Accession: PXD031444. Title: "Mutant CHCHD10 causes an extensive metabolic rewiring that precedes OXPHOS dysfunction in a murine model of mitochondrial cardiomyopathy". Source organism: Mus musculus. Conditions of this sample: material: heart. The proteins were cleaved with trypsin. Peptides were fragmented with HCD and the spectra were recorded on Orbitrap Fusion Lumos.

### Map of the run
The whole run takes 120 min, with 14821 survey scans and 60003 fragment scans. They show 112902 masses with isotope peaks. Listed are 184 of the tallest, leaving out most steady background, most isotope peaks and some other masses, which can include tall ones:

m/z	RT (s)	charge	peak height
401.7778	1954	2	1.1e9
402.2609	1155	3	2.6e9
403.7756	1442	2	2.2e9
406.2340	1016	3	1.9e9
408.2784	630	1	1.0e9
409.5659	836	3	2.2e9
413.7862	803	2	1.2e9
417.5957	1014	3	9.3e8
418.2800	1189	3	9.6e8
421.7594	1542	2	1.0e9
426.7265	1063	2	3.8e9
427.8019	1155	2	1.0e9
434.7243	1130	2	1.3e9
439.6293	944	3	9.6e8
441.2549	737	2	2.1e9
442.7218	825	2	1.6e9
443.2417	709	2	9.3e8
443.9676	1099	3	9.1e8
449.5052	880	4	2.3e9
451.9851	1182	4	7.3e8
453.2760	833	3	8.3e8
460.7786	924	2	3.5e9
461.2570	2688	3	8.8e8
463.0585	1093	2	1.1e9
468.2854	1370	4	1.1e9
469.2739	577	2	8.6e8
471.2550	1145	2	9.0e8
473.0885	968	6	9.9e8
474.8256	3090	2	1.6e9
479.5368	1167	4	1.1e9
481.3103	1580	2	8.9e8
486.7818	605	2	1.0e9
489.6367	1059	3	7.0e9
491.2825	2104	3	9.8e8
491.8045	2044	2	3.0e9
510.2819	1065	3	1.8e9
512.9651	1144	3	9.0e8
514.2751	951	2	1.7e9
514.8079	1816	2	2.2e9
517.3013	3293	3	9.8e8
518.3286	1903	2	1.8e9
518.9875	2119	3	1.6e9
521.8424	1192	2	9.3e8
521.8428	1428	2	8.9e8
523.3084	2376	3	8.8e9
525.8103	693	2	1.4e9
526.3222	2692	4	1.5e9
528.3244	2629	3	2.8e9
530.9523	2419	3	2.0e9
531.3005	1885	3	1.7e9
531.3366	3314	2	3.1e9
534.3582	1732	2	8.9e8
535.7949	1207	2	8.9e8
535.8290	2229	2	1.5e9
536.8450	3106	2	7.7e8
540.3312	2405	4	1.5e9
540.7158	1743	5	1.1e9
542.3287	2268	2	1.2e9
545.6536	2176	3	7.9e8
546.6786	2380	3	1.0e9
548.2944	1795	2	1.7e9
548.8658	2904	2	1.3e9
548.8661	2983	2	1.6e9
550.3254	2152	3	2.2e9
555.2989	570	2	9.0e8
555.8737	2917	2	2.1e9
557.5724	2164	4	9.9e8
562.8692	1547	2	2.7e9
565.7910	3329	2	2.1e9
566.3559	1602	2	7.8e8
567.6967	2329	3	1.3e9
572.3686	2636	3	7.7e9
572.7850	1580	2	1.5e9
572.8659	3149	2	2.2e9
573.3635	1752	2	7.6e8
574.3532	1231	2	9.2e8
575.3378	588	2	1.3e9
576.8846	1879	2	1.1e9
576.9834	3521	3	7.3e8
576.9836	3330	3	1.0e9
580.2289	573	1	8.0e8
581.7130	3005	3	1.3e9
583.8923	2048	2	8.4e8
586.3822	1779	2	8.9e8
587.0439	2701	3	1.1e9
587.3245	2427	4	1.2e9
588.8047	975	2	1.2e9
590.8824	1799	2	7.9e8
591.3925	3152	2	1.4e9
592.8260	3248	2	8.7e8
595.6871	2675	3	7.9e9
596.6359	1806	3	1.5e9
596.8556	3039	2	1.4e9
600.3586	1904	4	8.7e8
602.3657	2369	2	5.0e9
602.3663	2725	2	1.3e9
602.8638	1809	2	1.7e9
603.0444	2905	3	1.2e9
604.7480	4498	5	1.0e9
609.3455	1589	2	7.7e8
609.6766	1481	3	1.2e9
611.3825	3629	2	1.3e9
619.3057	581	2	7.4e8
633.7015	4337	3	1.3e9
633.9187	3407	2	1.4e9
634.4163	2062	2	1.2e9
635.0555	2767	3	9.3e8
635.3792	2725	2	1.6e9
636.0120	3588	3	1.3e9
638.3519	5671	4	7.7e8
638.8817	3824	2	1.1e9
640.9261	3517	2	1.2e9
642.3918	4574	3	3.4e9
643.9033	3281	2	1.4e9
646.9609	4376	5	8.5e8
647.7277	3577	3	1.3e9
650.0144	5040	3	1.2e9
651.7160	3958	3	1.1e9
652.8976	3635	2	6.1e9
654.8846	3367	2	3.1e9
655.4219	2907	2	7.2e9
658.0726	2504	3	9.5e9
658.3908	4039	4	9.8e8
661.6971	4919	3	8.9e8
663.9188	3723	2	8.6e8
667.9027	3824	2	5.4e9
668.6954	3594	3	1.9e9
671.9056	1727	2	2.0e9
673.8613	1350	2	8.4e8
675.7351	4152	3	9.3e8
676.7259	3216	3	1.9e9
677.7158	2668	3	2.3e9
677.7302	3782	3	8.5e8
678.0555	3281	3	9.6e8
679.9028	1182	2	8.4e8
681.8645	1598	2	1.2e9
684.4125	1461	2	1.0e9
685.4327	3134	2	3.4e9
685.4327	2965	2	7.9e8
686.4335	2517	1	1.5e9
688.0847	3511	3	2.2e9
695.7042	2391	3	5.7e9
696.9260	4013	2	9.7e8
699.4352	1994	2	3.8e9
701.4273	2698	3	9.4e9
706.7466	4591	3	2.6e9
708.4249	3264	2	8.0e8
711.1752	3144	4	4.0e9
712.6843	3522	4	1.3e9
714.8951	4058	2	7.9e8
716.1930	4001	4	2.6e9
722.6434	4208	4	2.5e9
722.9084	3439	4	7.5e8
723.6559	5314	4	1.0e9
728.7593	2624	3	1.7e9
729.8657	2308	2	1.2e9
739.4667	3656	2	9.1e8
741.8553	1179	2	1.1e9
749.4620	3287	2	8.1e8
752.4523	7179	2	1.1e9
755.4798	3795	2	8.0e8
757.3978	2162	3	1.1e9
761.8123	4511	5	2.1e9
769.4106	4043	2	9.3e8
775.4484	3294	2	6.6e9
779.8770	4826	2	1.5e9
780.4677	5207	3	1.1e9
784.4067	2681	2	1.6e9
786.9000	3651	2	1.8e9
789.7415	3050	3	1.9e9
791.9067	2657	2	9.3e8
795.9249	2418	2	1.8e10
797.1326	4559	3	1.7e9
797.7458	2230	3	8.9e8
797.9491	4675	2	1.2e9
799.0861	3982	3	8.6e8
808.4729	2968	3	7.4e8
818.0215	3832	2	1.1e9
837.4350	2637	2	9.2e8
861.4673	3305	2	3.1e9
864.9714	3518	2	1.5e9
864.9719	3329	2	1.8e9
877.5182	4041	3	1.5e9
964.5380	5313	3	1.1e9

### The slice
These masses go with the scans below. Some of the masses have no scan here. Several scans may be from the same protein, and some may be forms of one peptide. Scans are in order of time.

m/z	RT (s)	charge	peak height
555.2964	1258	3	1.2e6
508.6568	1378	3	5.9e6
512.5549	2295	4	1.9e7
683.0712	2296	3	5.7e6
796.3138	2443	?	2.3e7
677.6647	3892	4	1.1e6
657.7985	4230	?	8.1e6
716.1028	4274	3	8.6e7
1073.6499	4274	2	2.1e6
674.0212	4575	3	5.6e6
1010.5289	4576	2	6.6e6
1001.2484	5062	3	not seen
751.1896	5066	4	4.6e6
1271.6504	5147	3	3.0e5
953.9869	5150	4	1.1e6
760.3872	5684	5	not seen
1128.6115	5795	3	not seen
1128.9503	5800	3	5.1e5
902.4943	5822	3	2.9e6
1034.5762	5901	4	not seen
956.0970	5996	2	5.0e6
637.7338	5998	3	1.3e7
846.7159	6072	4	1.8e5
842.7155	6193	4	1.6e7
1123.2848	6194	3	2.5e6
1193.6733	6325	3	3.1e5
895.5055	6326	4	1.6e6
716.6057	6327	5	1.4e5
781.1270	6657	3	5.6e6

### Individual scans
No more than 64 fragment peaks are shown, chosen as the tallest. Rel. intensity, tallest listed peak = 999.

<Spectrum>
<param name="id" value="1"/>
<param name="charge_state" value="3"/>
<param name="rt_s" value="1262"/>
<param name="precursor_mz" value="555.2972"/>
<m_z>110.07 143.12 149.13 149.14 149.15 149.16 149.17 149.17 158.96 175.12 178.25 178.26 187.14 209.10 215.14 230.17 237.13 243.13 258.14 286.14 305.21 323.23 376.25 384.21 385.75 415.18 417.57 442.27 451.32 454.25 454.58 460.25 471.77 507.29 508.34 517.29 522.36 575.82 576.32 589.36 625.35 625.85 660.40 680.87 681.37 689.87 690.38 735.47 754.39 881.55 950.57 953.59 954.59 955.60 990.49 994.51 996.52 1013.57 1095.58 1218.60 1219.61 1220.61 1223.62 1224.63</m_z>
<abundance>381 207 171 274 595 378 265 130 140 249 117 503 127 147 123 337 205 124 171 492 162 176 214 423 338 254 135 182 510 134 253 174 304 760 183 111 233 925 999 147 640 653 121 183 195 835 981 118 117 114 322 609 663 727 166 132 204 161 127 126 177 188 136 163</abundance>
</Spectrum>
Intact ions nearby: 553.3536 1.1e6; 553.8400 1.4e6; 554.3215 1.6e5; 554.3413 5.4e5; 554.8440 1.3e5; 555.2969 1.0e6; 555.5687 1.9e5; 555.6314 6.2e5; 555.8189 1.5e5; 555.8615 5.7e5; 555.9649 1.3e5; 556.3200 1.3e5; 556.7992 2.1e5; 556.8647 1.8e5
Hits:
- DGIEVHAGDK[TMTpro]YR: confident
Ions assigned:
110.07: H immonium
175.12: y1
258.14: a3
286.14: b3
305.21: intact tag
385.75: y3²⁺
415.18: b4
460.25: y9³⁺
471.77: y5²⁺
507.29: y6²⁺
575.82: y7²⁺
576.32: y7²⁺ isotope
625.35: y8²⁺
625.85: y8²⁺ isotope
680.87: y9-H2O²⁺
681.37: y9-H2O²⁺ isotope
689.87: y9²⁺
690.38: y9²⁺ isotope
1013.57: y6

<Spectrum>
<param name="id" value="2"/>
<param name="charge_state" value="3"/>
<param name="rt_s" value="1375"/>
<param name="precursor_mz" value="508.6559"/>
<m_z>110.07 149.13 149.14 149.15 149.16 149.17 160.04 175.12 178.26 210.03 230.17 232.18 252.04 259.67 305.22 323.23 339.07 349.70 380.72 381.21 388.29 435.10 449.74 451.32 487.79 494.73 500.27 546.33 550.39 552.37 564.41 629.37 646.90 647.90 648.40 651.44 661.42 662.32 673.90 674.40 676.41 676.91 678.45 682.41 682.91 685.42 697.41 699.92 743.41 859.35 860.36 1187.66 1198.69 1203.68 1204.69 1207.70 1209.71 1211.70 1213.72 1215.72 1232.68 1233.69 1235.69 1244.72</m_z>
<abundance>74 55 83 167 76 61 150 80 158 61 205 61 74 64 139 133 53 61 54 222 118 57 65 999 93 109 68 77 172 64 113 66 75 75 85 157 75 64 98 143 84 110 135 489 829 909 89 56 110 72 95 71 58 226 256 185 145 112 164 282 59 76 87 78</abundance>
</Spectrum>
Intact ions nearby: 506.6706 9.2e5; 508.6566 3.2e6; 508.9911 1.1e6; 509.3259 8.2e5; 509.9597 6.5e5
Hits:
- [TMTpro]-GRQNLTVK[TMTpro]: probable
Ions assigned:
259.67: b2²⁺
305.22: intact tag
380.72: b4²⁺
451.32: y1
487.79: b6²⁺
550.39: y2
629.37: b3-NH3
651.44: y3
743.41: b4-NH3

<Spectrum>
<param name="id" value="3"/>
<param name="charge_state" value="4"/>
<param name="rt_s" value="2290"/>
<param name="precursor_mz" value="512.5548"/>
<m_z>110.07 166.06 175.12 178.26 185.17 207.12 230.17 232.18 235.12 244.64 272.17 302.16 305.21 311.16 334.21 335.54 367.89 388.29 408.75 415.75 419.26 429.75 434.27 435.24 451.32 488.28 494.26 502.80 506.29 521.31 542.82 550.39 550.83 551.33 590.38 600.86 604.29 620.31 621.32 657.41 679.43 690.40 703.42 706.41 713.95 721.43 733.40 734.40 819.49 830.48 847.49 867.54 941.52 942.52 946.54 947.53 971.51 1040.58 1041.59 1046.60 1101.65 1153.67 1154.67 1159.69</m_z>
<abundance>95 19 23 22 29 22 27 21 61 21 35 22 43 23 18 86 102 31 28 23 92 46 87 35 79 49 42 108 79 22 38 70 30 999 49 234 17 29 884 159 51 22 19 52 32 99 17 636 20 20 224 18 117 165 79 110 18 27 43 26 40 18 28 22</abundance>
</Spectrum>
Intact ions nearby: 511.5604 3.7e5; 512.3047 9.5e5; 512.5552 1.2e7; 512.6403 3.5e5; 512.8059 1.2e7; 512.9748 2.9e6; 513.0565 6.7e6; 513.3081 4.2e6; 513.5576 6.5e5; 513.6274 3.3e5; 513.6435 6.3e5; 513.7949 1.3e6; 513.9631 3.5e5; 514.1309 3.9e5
Hits:
- [TMTpro]-NSDIIVPHK[TMTpro]YPR: confident
Ions assigned:
110.07: H immonium
175.12: y1
207.12: internal PH-CO
235.12: internal PH
272.17: y2
305.21: intact tag
335.54: y5³⁺
367.89: y6³⁺
419.26: b1
434.27: y4²⁺
435.24: y3
488.28: b2-H2O
502.80: y5²⁺
506.29: b2
542.82: y6-NH3²⁺
551.33: y6²⁺
600.86: y7²⁺
604.29: b3-NH3
621.32: b3
657.41: y8²⁺
706.41: a4
713.95: y9²⁺
734.40: b4
819.49: a5
830.48: internal PHK[TMTpro]Y
847.49: b5
867.54: y4
1101.65: y6
Probably co-isolated: [TMTpro]-IATMHEVK[TMTpro], charge 3, m/z 512.97; its peaks: y1 451.32, y2 550.39, b3 590.38, y3 679.43, b4 721.43, y5 947.53

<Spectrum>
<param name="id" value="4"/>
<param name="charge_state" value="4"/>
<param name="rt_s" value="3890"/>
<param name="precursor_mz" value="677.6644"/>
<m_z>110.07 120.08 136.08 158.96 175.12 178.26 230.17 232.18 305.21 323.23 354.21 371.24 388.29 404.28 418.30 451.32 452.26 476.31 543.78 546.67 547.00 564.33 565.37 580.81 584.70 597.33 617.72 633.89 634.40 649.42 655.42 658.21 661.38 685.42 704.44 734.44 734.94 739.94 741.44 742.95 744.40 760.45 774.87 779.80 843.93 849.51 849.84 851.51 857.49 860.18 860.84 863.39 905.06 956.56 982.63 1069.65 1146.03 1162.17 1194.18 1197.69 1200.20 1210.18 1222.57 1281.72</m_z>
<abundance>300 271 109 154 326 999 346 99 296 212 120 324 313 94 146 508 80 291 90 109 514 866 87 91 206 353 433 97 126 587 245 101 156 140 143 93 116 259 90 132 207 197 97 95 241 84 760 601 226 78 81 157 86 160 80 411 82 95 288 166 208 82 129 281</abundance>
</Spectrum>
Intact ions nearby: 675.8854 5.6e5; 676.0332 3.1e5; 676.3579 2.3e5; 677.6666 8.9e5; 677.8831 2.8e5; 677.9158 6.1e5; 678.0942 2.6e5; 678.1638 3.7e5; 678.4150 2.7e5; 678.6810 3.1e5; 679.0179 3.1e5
Hits:
- [TMTpro]-EK[TMTpro]QK[TMTpro]PDIVLFPEPVR: probable
Ions assigned:
120.08: F immonium
175.12: y1
305.21: intact tag
354.21: y3-NH3
371.24: y3
476.31: b4³⁺
547.00: b6³⁺
584.70: b7³⁺
597.33: y5
617.72: b8³⁺
655.42: b9³⁺
704.44: b10³⁺
744.40: y6
779.80: b12³⁺
857.49: y7
956.56: y8
982.63: b9²⁺
1069.65: y9
1281.72: y11

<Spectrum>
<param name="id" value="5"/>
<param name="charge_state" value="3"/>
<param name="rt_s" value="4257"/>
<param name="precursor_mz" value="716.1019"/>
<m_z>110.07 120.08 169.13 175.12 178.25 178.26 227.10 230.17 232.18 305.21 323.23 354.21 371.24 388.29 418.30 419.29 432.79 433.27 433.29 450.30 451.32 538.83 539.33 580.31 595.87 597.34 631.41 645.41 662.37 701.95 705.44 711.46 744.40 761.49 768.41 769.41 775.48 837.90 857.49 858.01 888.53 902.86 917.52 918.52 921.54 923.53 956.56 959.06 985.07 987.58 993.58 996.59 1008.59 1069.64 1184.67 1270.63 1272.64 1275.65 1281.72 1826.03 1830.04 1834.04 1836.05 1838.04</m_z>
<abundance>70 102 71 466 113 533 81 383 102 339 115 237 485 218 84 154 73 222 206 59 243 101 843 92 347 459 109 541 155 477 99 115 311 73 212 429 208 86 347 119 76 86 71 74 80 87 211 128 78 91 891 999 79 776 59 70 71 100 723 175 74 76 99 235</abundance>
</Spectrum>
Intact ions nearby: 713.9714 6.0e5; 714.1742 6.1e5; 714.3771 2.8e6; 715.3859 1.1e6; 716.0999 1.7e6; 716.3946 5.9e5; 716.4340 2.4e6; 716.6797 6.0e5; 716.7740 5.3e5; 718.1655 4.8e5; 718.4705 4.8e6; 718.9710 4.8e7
Compared with scan 4, the neutral mass is about 561.34 Da lighter. The peaks in common include that scan's y1, y3, y5, y6, y7, y8, y9 and y11. Shifted by that mass, divided by the ion's charge: scan 4's b9²⁺ to 701.95 (b7²⁺ here).
Hits:
- [TMTpro]-QK[TMTpro]PDIVLFPEPVR: confident
Ions assigned:
120.08: F immonium
175.12: y1
227.10: internal PE
305.21: intact tag
354.21: y3-NH3
371.24: y3
433.27: b1
433.29: b2²⁺
539.33: b4²⁺
580.31: y5-NH3
595.87: b5²⁺
597.34: y5
645.41: b6²⁺
701.95: b7²⁺
744.40: y6
775.48: b8²⁺
857.49: y7
888.53: b10²⁺
956.56: y8
1069.64: y9
1184.67: y10
1281.72: y11

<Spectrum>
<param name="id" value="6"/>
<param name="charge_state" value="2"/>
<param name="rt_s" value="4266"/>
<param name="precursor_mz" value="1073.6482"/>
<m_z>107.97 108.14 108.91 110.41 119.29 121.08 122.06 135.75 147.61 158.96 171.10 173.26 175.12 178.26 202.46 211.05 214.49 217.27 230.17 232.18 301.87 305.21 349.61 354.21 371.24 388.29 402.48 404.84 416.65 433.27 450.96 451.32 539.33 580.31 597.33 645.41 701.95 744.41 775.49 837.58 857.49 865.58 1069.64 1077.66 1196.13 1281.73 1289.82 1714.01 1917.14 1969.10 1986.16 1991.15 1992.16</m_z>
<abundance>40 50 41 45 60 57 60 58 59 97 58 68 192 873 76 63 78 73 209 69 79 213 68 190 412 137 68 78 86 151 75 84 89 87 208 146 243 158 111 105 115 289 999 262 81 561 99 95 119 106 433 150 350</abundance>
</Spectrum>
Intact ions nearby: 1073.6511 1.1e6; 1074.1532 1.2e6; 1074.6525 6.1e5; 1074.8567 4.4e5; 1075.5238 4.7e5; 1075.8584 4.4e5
The same neutral mass as scan 5, at another charge and at about the same time. Shared peaks include scan 5's b8²⁺, y1, y3, y5, y6, y7, y9 and y11.
Hits:
- [TMTpro]-QK[TMTpro]PDIVLFPEPVR: confident
Ions assigned:
175.12: y1
305.21: intact tag
354.21: y3-NH3
371.24: y3
433.27: b1
580.31: y5-NH3
597.33: y5
645.41: b6²⁺
701.95: b7²⁺
744.41: y6
775.49: b8²⁺
837.58: a2
857.49: y7
865.58: b2
1069.64: y9
1077.66: b4
1281.73: y11
1289.82: b6
1714.01: y12

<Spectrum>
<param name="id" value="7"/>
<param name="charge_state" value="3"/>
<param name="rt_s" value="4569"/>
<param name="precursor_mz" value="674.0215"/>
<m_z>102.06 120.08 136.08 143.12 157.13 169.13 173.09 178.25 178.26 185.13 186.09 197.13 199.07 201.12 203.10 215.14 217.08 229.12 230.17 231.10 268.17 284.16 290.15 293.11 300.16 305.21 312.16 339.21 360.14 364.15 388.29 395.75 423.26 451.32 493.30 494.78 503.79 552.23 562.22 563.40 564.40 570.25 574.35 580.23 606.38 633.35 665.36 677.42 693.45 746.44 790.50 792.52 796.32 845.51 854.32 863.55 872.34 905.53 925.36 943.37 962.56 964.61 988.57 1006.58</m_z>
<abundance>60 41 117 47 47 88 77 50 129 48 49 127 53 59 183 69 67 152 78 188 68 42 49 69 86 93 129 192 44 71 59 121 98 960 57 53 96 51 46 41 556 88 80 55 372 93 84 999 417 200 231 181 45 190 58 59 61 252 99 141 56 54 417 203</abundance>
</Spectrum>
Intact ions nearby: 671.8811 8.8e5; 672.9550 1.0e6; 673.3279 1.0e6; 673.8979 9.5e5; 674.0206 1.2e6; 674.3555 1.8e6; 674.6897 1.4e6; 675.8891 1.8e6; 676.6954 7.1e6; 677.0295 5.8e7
Hits:
- TEEGYYEAITAVELK[TMTpro]: confident
Ions assigned:
102.06: E immonium
136.08: Y immonium
203.10: a2
231.10: b2
300.16: internal AVE
305.21: intact tag
360.14: b3
364.15: internal YEA
451.32: y1
552.23: a5
562.22: b5-H2O
564.40: y2
580.23: b5
693.45: y3
792.52: y4
854.32: b7-H2O
863.55: y5
872.34: b7
925.36: b8-H2O
943.37: b8
964.61: y6

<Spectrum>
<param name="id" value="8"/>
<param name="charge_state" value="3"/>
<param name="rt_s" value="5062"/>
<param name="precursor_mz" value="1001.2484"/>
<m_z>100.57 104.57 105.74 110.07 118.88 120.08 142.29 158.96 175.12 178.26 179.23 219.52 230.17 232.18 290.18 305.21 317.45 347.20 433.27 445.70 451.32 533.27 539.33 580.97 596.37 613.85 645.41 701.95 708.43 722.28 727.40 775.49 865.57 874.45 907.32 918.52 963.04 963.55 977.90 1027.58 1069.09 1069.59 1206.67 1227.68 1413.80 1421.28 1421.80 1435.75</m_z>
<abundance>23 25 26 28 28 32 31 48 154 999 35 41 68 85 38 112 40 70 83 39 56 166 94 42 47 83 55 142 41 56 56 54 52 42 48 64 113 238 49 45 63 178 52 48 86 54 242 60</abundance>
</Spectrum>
Compared with scan 5, this peptide measures about 855.44 Da heavier. Recurring here: that scan's b1, b4²⁺, b6²⁺, b7²⁺, b8²⁺ and y1.
Hits:
- [TMTpro]-QK[TMTpro]PDIVLFPEPVRVLEGETAR: confident
Ions assigned:
120.08: F immonium
175.12: y1
305.21: intact tag
347.20: y3
433.27: b1
533.27: y5
539.33: b4²⁺
613.85: y11²⁺
645.41: b6²⁺
701.95: b7²⁺
775.49: b8²⁺
865.57: b2
963.04: y17²⁺
963.55: y17²⁺ isotope
1069.09: y19²⁺
1435.75: y13-NH3

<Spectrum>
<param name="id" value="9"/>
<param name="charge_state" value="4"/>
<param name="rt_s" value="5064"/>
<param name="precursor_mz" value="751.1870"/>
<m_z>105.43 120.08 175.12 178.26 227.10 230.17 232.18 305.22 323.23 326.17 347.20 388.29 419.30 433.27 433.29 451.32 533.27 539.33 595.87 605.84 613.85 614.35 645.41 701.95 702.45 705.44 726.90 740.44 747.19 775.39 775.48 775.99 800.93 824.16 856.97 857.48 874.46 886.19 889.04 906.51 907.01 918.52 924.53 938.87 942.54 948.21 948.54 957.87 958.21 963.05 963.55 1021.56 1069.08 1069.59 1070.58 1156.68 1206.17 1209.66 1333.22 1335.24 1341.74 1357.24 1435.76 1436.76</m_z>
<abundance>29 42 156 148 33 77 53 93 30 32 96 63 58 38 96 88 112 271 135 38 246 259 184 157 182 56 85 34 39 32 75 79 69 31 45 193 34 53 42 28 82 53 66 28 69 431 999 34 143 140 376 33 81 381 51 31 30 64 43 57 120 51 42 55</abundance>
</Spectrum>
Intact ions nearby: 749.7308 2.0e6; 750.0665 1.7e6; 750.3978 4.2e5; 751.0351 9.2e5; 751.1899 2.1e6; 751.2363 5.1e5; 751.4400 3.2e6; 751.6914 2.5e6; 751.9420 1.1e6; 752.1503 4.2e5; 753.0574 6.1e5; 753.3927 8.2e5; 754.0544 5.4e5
The same neutral mass as scan 8, in a different charge state and at about the same time. Shared peaks include that scan's b7²⁺, b8²⁺, y1, y3, y5, y11²⁺, y17²⁺ and y19²⁺.
Hits:
- [TMTpro]-QK[TMTpro]PDIVLFPEPVRVLEGETAR: confident
Ions assigned:
120.08: F immonium
175.12: y1
305.22: intact tag
326.17: internal PDI
347.20: y3
433.27: b1
433.29: b2²⁺
533.27: y5
539.33: b4²⁺
595.87: b5²⁺
613.85: y11²⁺
614.35: y11²⁺ isotope
645.41: b6²⁺
701.95: b7²⁺
702.45: b7²⁺ isotope
726.90: y13²⁺
775.39: y7
775.48: b8²⁺
775.99: b8²⁺ isotope
856.97: y15²⁺
874.46: y8
906.51: y16²⁺
963.05: y17²⁺
1069.08: y19²⁺
1209.66: y11-NH3
1435.76: y13-NH3
1436.76: y13-NH3 isotope

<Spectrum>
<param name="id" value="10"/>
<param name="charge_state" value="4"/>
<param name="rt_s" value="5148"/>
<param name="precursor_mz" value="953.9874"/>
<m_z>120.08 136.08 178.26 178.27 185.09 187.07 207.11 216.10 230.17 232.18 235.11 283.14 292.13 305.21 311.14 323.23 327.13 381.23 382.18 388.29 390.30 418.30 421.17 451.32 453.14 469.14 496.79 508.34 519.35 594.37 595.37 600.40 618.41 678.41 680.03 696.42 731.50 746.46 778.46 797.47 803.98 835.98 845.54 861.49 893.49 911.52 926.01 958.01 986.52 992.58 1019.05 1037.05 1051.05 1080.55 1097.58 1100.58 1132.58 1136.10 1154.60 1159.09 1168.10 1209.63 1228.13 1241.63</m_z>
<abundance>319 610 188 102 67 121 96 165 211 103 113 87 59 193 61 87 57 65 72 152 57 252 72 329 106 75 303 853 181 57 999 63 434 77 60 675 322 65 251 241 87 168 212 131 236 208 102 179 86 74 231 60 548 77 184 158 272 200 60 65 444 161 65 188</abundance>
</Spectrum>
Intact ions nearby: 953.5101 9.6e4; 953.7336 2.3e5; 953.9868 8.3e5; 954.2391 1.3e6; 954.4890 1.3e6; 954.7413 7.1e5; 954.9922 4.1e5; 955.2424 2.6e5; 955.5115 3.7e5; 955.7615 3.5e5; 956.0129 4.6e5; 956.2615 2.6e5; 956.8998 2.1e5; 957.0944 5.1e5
Hits:
- [TMTpro]-LTVLNM[Oxidation]MK[TMTpro]DDEGEYAFYAGENTTSGK[TMTpro]: confident
Ions assigned:
120.08: F immonium
136.08: Y immonium
187.07: internal EG
207.11: internal YA-CO
216.10: internal NT
235.11: internal YA
283.14: internal FY-CO
292.13: internal YAG
305.21: intact tag
311.14: internal FY
382.18: internal YAF
390.30: a1
418.30: b1
421.17: internal GEYA
451.32: y1
508.34: y2
519.35: b2
595.37: y3
600.40: b3-H2O
618.41: b3
678.41: y4-H2O
696.42: y4
731.50: b4
778.46: b8²⁺
797.47: y5
835.98: b9²⁺
845.54: b5
893.49: b10²⁺
911.52: y6
958.01: b11²⁺
986.52: b12²⁺
992.58: b6
1051.05: b13²⁺
1080.55: y8-NH3
1097.58: y8
1132.58: b14²⁺
1159.09: b15-H2O²⁺
1168.10: b15²⁺
1241.63: b16²⁺

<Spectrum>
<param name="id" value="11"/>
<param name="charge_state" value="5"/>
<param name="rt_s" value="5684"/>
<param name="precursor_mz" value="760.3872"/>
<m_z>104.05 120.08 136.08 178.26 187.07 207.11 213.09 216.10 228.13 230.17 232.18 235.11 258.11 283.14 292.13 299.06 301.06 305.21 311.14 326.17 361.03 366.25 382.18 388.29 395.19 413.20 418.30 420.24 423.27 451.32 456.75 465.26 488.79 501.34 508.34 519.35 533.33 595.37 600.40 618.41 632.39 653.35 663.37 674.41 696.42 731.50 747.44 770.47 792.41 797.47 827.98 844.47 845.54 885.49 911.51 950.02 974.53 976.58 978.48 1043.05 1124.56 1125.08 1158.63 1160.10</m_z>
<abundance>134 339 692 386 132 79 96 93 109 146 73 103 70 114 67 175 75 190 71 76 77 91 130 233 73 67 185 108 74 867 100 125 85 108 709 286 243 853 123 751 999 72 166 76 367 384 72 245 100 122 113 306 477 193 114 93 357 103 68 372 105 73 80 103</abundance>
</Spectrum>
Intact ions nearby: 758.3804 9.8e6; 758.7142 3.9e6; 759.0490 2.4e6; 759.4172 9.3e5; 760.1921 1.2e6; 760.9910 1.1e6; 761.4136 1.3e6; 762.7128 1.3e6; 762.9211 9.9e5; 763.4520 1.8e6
Hits:
- [TMTpro]-LTVLNMMK[TMTpro]DDEGEYAFYAGENTTSGK[TMTpro] picked at isotope +1: possible
- [TMTpro]-LTVLNMMK[TMTpro]DDEGEYAFYAGEN[Deamidated]TTSGK[TMTpro]: unlikely
A deamidated peptide is hard to tell from a heavier isotope of the unmodified one.
Ions assigned (top candidate):
104.05: M immonium
120.08: F immonium
136.08: Y immonium
187.07: internal EG
207.11: internal YA-CO
216.10: internal NT
228.13: internal LN
235.11: internal YA
258.11: internal AGE
283.14: internal FY-CO
292.13: internal YAG
305.21: intact tag
311.14: internal FY
382.18: internal YAF
418.30: b1
451.32: y1
501.34: b2-H2O
508.34: y2
519.35: b2
595.37: y3
600.40: b3-H2O
618.41: b3
663.37: internal K[TMTpro]DD
696.42: y4
731.50: b4
770.47: b8²⁺
792.41: internal K[TMTpro]DDE
797.47: y5
827.98: b9²⁺
845.54: b5
885.49: b10²⁺
911.51: y6
950.02: b11²⁺
976.58: b6
1043.05: b13²⁺
1160.10: b15²⁺

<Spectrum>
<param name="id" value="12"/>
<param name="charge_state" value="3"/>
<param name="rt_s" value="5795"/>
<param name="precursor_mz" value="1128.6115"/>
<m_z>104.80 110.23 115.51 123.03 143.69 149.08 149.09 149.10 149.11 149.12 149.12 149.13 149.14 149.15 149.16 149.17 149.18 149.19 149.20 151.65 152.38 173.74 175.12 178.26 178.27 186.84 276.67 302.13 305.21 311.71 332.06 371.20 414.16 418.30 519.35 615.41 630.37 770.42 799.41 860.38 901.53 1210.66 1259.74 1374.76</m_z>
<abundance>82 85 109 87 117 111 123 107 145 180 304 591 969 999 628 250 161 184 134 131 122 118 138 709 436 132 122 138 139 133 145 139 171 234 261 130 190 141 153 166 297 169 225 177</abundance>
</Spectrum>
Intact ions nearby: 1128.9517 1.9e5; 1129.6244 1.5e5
Hits:
- [TMTpro]-LTPIGDPTM[Oxidation]VVEWLHDGK[TMTpro]PLEAANR: probable
Ions assigned:
175.12: y1
305.21: intact tag
418.30: b1
519.35: b2
630.37: y9²⁺
770.42: y7
901.53: b6
1259.74: y9
1374.76: y10

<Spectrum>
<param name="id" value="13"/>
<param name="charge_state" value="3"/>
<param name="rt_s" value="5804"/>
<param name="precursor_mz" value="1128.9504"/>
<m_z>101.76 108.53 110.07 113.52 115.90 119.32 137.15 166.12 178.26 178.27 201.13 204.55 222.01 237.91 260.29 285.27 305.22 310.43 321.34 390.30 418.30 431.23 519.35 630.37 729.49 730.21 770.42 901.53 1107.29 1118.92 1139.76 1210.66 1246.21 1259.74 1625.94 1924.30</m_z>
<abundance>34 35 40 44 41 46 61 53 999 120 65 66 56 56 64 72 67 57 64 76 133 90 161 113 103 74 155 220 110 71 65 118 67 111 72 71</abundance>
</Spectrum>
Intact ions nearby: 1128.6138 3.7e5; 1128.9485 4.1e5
Hits:
- [TMTpro]-LTPIGDPTM[Oxidation]VVEWLHDGK[TMTpro]PLEAANR picked at isotope +1: possible
- [TMTpro]-LTPIGDPTMVVEW[Oxidation]LHDGK[TMTpro]PLEAANR picked at isotope +1: unlikely
- [TMTpro]-LTPIGDPTMVVEWLH[Oxidation]DGK[TMTpro]PLEAANR picked at isotope +1: unlikely
These differ only in where the modification sits.
Ions assigned (top candidate):
110.07: H immonium
305.22: intact tag
390.30: a1
418.30: b1
431.23: y4
519.35: b2
630.37: y9²⁺
729.49: b4
770.42: y7
901.53: b6
1259.74: y9

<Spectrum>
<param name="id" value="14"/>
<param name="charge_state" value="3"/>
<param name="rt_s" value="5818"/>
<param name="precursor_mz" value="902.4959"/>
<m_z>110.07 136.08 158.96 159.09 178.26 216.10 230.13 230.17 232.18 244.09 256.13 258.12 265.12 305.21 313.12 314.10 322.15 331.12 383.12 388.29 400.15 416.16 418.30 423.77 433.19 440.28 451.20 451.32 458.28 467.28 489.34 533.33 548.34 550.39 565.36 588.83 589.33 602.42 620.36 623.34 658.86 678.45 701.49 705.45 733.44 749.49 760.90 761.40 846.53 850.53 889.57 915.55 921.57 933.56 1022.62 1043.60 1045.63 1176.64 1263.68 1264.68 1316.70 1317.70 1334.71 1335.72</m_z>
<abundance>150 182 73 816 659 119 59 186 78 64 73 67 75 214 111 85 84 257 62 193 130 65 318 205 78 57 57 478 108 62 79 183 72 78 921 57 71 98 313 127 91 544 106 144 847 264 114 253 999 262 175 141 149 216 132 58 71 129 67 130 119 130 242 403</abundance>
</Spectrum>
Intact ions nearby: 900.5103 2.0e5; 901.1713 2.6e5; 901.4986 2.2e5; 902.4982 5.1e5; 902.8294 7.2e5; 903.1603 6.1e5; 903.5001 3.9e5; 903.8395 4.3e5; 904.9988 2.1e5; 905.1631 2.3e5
Hits:
- [TMTpro]-IDSIISQDSAWYTATAINK[TMTpro]: confident
Ions assigned:
136.08: Y immonium
159.09: W immonium
216.10: internal SQ
230.13: internal AW-CO
244.09: internal QD
258.12: internal AW
265.12: internal YT
305.21: intact tag
313.12: internal SQD-H2O
331.12: internal SQD
418.30: b1
433.19: internal WYT-H2O
451.20: internal WYT
451.32: y1
533.33: b2
548.34: y2-NH3
565.36: y2
620.36: b3
678.45: y3
705.45: a4
733.44: b4
749.49: y4
846.53: b5
850.53: y5
915.55: b6-H2O
921.57: y6
933.56: b6
1022.62: y7
1043.60: b7-H2O
1176.64: b8
1263.68: b9
1316.70: b10-H2O
1317.70: b10-H2O isotope
1334.71: b10

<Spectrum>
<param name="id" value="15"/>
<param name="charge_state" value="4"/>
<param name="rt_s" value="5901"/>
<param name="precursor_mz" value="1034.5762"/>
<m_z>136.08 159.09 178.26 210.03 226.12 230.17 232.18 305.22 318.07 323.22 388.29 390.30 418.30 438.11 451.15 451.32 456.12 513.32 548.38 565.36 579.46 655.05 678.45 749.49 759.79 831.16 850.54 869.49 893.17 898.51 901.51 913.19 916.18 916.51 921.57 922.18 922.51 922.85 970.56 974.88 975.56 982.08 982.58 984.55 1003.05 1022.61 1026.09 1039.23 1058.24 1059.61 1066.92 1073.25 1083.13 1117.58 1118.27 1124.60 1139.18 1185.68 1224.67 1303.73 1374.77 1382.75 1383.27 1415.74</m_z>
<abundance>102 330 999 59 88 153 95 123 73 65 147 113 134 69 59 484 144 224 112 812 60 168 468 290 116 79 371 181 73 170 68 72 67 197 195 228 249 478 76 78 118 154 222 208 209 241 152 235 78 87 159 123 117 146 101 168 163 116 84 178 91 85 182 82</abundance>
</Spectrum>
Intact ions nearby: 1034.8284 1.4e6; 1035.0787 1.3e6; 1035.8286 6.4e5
Relative to scan 14, this peptide measures about 1429.81 Da heavier. Recurring here: that scan's b1, y1, y2, y3, y4, y5, y6 and y7.
Hits:
- [TMTpro]-IEGTRGEAALK[TMTpro]IDSIISQDSAWYTATAINK[TMTpro]: confident
Ions assigned:
136.08: Y immonium
159.09: W immonium
305.22: intact tag
390.30: a1
418.30: b1
451.32: y1
565.36: y2
655.05: b13³⁺
678.45: y3
749.49: y4
831.16: b18³⁺
850.54: y5
869.49: b19³⁺
898.51: b20³⁺
901.51: b6-NH3
921.57: y6
922.18: b21³⁺
982.08: b13²⁺
982.58: b13²⁺ isotope
1022.61: y7
1073.25: y24³⁺
1185.68: y8
1303.73: b19²⁺

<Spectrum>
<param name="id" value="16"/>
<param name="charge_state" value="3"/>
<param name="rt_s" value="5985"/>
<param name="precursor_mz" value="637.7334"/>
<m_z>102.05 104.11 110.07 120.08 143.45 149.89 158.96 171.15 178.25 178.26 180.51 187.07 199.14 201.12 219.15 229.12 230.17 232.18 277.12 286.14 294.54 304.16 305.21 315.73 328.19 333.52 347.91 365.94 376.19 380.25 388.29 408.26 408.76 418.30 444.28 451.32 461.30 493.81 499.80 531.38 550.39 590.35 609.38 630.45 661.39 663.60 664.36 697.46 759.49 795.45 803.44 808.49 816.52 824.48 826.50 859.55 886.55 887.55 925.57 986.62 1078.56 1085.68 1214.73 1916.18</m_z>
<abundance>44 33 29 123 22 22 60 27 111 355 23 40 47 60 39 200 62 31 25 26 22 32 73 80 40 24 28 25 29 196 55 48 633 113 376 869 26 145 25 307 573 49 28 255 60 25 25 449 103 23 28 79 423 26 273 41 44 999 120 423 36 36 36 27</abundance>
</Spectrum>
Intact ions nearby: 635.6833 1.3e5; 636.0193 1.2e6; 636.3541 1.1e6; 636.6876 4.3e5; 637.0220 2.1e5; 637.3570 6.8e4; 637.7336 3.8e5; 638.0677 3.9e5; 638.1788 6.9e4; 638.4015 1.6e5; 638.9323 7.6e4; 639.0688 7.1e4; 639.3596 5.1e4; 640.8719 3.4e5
Hits:
- [TMTpro]-LIVEGAVVEFVK[TMTpro]: confident
Ions assigned:
102.05: E immonium
120.08: F immonium
171.15: internal VV-CO
187.07: internal EG
199.14: internal VV
201.12: internal VE-CO
229.12: internal VE
277.12: internal EF
286.14: internal VEG
305.21: intact tag
328.19: internal VVE
376.19: internal VEF
418.30: b1
451.32: y1
531.38: b2
550.39: y2
630.45: b3
697.46: y3
759.49: b4
808.49: y4-H2O
816.52: b5
826.50: y4
859.55: a6
887.55: b6
925.57: y5
986.62: b7
1214.73: b9

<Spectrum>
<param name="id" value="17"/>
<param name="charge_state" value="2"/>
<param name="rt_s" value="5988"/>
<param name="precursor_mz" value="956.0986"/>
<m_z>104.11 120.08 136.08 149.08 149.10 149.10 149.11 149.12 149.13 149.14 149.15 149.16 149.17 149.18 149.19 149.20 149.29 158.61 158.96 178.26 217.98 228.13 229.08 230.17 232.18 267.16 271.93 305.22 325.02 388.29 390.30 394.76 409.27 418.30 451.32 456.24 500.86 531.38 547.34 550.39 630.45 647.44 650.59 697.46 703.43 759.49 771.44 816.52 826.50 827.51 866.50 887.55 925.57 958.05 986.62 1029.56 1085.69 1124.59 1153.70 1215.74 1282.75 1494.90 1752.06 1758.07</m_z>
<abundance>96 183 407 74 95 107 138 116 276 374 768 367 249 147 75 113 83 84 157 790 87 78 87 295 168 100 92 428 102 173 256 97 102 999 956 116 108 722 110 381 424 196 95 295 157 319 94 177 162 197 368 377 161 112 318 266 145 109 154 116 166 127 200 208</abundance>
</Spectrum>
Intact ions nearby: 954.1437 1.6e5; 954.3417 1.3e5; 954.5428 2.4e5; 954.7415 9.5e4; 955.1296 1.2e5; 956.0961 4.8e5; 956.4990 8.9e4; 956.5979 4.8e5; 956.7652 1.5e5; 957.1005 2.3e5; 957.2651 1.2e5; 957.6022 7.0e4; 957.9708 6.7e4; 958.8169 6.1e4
The same neutral mass as scan 16, at another charge and at about the same time. Recurring here: that scan's b5, b6, b7, y1, y2, y3, y4 and y5.
Hits:
- [TMTpro]-LIVEGAVVEFVK[TMTpro]: confident
Ions assigned:
120.08: F immonium
228.13: internal GAV
305.22: intact tag
390.30: a1
418.30: b1
451.32: y1
531.38: b2
550.39: y2
630.45: b3
697.46: y3
759.49: b4
816.52: b5
826.50: y4
887.55: b6
925.57: y5
986.62: b7
1085.69: b8

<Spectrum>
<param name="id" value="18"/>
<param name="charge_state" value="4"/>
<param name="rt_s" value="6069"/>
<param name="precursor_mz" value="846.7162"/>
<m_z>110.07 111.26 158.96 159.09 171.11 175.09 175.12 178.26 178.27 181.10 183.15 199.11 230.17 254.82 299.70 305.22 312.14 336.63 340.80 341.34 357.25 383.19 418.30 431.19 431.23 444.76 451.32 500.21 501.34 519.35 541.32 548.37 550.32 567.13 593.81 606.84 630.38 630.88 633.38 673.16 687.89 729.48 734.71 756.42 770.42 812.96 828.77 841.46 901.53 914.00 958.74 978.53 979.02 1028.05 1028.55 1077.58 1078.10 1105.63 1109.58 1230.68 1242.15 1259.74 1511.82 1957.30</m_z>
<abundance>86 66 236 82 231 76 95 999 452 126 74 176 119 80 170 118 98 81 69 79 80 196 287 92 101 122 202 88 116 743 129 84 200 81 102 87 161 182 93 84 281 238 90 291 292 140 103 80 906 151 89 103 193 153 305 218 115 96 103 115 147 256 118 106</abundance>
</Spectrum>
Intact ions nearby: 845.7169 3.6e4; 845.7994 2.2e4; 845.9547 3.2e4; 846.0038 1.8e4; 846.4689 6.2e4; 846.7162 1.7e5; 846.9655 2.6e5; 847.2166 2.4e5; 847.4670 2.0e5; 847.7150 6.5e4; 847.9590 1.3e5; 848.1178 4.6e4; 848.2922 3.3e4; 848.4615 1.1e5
The same neutral mass as scan 12, in a different charge state, but 5 min later. A modification may sit on another residue here, which would move the fragments between the two sites. Recurring here: that scan's b1, b2, b6, y1, y7, y9 and y9²⁺.
Hits:
- [TMTpro]-LTPIGDPTMVVEW[Oxidation]LHDGK[TMTpro]PLEAANR: probable
Ions assigned:
110.07: H immonium
159.09: W immonium
171.11: internal IG
175.12: y1
181.10: internal TP-H2O
199.11: internal TP
305.22: intact tag
383.19: internal PIGD
418.30: b1
431.19: internal VEW[Oxidation]
431.23: y4
501.34: b2-H2O
519.35: b2
630.38: y9²⁺
630.88: y9²⁺ isotope
687.89: y10²⁺
729.48: b4
756.42: y11²⁺
770.42: y7
812.96: y12²⁺
901.53: b6
914.00: y13²⁺
1028.05: y15²⁺
1028.55: y15²⁺ isotope
1077.58: y16²⁺
1230.68: b9
1242.15: y19²⁺
1259.74: y9
1511.82: y11

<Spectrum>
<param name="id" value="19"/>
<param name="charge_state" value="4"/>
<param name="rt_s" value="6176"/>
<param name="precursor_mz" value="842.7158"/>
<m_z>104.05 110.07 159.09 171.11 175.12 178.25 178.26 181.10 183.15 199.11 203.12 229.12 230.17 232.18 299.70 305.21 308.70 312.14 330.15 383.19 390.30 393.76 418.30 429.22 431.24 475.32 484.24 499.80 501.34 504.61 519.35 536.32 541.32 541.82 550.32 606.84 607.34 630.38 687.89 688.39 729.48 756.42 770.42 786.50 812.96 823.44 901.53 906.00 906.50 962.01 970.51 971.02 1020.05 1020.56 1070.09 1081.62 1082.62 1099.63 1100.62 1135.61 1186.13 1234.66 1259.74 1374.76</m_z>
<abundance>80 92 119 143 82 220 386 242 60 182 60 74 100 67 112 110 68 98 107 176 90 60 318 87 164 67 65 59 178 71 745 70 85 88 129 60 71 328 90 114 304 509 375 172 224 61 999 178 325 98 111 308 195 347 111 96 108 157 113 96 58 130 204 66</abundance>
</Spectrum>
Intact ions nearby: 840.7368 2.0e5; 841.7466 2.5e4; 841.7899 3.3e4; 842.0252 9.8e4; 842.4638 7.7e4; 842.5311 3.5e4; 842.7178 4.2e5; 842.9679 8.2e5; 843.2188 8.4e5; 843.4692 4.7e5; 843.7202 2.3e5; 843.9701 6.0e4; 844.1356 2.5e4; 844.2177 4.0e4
Compared with scan 12, the neutral mass is about 15.98 Da lighter. The peaks in common include that scan's b1, b2, b6, y1, y7, y9, y9²⁺ and y10.
Hits:
- [TMTpro]-LTPIGDPTMVVEWLHDGK[TMTpro]PLEAANR: confident
Ions assigned:
104.05: M immonium
110.07: H immonium
159.09: W immonium
171.11: internal IG
175.12: y1
181.10: internal TP-H2O
199.11: internal TP
229.12: internal VE
305.21: intact tag
312.14: internal PTM-H2O
330.15: internal PTM
383.19: internal PIGD
390.30: a1
418.30: b1
429.22: internal EWL
431.24: y4
501.34: b2-H2O
504.61: y11³⁺
519.35: b2
630.38: y9²⁺
687.89: y10²⁺
688.39: y10²⁺ isotope
729.48: b4
756.42: y11²⁺
770.42: y7
786.50: b5
812.96: y12²⁺
901.53: b6
906.00: y13²⁺
906.50: y13²⁺ isotope
962.01: y14-NH3²⁺
970.51: y14²⁺
1020.05: y15²⁺
1020.56: y15²⁺ isotope
1081.62: b8-H2O
1082.62: b8-H2O isotope
1099.63: b8
1259.74: y9
1374.76: y10

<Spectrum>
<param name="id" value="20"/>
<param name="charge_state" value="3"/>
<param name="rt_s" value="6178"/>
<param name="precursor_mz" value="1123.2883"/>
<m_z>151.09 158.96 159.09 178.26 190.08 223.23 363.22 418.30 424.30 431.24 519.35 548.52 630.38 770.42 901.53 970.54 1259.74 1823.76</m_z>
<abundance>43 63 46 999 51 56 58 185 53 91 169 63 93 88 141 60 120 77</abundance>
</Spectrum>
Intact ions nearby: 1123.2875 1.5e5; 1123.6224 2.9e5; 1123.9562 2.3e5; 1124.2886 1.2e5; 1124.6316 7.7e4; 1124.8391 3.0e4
The same neutral mass as scan 19, at another charge and at about the same time. Recurring here: that scan's b1, b2, b6, y4, y7, y9 and y9²⁺.
Hits:
- [TMTpro]-LTPIGDPTMVVEWLHDGK[TMTpro]PLEAANR: probable
Ions assigned:
159.09: W immonium
418.30: b1
431.24: y4
519.35: b2
630.38: y9²⁺
770.42: y7
901.53: b6
1259.74: y9

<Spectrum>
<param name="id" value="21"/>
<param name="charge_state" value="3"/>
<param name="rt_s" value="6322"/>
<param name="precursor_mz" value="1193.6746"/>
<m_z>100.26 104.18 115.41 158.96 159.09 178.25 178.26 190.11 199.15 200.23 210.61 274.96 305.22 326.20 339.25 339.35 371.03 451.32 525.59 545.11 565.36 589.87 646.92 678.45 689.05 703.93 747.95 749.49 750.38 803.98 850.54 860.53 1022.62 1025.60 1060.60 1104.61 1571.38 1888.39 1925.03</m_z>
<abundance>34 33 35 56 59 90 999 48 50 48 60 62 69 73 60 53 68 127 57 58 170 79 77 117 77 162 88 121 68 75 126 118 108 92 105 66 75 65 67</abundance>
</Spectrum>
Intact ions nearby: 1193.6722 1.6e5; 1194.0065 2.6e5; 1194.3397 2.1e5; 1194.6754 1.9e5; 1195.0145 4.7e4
Relative to scan 15, the neutral mass is about 556.27 Da lighter. The peaks in common include that scan's y1, y2, y3, y4, y5 and y7. Moved by the same mass, divided by the ion's charge: that scan's b13²⁺ to 703.93 (b8²⁺ here), b19²⁺ to 1025.60 (b14²⁺ here).
Hits:
- [TMTpro]-GEAALK[TMTpro]IDSIISQDSAWYTATAINK[TMTpro]: confident
Ions assigned:
159.09: W immonium
305.22: intact tag
451.32: y1
565.36: y2
589.87: b6²⁺
678.45: y3
703.93: b8²⁺
749.49: y4
803.98: b10²⁺
850.54: y5
860.53: b11²⁺
1022.62: y7
1025.60: b14²⁺
1060.60: b15-NH3²⁺
1104.61: b16²⁺

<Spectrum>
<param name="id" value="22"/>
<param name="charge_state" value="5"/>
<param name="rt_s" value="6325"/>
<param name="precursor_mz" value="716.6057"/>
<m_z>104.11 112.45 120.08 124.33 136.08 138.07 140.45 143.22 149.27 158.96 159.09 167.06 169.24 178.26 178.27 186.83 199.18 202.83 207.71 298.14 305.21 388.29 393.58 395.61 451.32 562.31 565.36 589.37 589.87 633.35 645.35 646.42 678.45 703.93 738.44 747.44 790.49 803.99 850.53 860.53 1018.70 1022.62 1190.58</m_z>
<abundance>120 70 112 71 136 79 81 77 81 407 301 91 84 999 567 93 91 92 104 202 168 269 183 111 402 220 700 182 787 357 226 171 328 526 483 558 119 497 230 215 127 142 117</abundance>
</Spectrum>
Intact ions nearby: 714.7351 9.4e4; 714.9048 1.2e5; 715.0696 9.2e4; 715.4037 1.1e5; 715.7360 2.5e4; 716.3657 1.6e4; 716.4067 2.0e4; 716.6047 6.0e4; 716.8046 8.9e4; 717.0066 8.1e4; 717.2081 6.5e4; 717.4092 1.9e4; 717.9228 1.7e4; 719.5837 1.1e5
Same neutral mass as scan 21, in a different charge state and at about the same time. The peaks in common include that scan's b8²⁺, b10²⁺, b11²⁺, y1, y2, y3, y5 and y7.
Hits:
- [TMTpro]-GEAALK[TMTpro]IDSIISQDSAWYTATAINK[TMTpro]: confident
Ions assigned:
136.08: Y immonium
159.09: W immonium
305.21: intact tag
451.32: y1
562.31: b3
565.36: y2
589.87: b6²⁺
633.35: b4
646.42: b7²⁺
678.45: y3
703.93: b8²⁺
738.44: b9-H2O²⁺
747.44: b9²⁺
803.99: b10²⁺
850.53: y5
860.53: b11²⁺
1022.62: y7

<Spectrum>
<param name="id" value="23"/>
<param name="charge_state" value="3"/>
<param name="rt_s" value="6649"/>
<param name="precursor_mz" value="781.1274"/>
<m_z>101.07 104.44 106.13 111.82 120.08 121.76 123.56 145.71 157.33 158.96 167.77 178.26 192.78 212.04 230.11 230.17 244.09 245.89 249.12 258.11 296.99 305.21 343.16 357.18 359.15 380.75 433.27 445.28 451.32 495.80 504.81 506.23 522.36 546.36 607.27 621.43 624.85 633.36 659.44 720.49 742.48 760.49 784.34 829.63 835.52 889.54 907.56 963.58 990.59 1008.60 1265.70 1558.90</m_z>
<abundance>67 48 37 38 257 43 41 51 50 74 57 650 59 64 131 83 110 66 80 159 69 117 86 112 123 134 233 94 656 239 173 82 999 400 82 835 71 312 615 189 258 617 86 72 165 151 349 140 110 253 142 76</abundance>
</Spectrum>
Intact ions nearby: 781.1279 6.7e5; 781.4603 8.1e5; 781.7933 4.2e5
Hits:
- [TMTpro]-QLITFTQELQDVVAK[TMTpro]: confident
Ions assigned:
101.07: Q immonium
120.08: F immonium
230.11: internal TQ
244.09: internal QD
249.12: internal TF
258.11: internal QE
305.21: intact tag
343.16: internal QDV
357.18: internal LQD
359.15: internal TQE
433.27: b1
451.32: y1
506.23: internal FTQE
522.36: y2
546.36: b2
621.43: y3
659.44: b3
720.49: y4
742.48: b4-H2O
760.49: b4
835.52: y5
889.54: b5-H2O
907.56: b5
963.58: y6
990.59: b6-H2O
1008.60: b6
1265.70: b8

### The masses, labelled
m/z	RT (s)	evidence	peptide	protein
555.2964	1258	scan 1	DGIEVHAGDK[TMTpro]YR	Ttn
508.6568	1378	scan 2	[TMTpro]-GRQNLTVK[TMTpro]	Ttn
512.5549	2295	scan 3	[TMTpro]-NSDIIVPHK[TMTpro]YPR	Ttn
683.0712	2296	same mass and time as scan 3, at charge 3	[TMTpro]-NSDIIVPHK[TMTpro]YPR	Ttn
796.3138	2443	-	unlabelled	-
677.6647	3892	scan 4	[TMTpro]-EK[TMTpro]QK[TMTpro]PDIVLFPEPVR	Ttn
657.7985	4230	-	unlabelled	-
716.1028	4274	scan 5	[TMTpro]-QK[TMTpro]PDIVLFPEPVR	Ttn
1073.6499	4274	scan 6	[TMTpro]-QK[TMTpro]PDIVLFPEPVR	Ttn
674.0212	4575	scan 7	TEEGYYEAITAVELK[TMTpro]	Ttn
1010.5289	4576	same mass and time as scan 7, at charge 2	TEEGYYEAITAVELK[TMTpro]	Ttn
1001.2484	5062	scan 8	[TMTpro]-QK[TMTpro]PDIVLFPEPVRVLEGETAR	Ttn
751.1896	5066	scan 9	[TMTpro]-QK[TMTpro]PDIVLFPEPVRVLEGETAR	Ttn
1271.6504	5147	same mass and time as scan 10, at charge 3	[TMTpro]-LTVLNM[Oxidation]MK[TMTpro]DDEGEYAFYAGENTTSGK[TMTpro]	Ttn
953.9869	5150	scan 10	[TMTpro]-LTVLNM[Oxidation]MK[TMTpro]DDEGEYAFYAGENTTSGK[TMTpro]	Ttn
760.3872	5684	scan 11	[TMTpro]-LTVLNMMK[TMTpro]DDEGEYAFYAGENTTSGK[TMTpro] picked at isotope +1 (uncertain)	Ttn
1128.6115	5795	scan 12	[TMTpro]-LTPIGDPTM[Oxidation]VVEWLHDGK[TMTpro]PLEAANR	Ttn
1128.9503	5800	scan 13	[TMTpro]-LTPIGDPTM[Oxidation]VVEWLHDGK[TMTpro]PLEAANR picked at isotope +1 (site uncertain)	Ttn
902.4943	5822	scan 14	[TMTpro]-IDSIISQDSAWYTATAINK[TMTpro]	Ttn
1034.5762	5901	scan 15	[TMTpro]-IEGTRGEAALK[TMTpro]IDSIISQDSAWYTATAINK[TMTpro]	Ttn
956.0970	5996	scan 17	[TMTpro]-LIVEGAVVEFVK[TMTpro]	Ttn
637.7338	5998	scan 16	[TMTpro]-LIVEGAVVEFVK[TMTpro]	Ttn
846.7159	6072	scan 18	[TMTpro]-LTPIGDPTMVVEW[Oxidation]LHDGK[TMTpro]PLEAANR	Ttn
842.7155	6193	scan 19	[TMTpro]-LTPIGDPTMVVEWLHDGK[TMTpro]PLEAANR	Ttn
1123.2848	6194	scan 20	[TMTpro]-LTPIGDPTMVVEWLHDGK[TMTpro]PLEAANR	Ttn
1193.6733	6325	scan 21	[TMTpro]-GEAALK[TMTpro]IDSIISQDSAWYTATAINK[TMTpro]	Ttn
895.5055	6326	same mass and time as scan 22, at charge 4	[TMTpro]-GEAALK[TMTpro]IDSIISQDSAWYTATAINK[TMTpro]	Ttn
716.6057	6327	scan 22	[TMTpro]-GEAALK[TMTpro]IDSIISQDSAWYTATAINK[TMTpro]	Ttn
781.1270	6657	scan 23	[TMTpro]-QLITFTQELQDVVAK[TMTpro]	Ttn

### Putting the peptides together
- Scans 1, 2, 3, 4, 5, 6, 7, 8, 9, 10, 11, 12, 13, 14, 15, 16, 17, 18, 19, 20, 21, 22 and 23: 14 peptides of Titin (Ttn, A2ASS6). These scans cover residues 1598-1609, 1612-1641, 1732-1756, 1843-1865, 2011-2025, 2178-2192, 2216-2227, 2266-2277, 2325-2332 and 2595-2620 of its 35213 residues.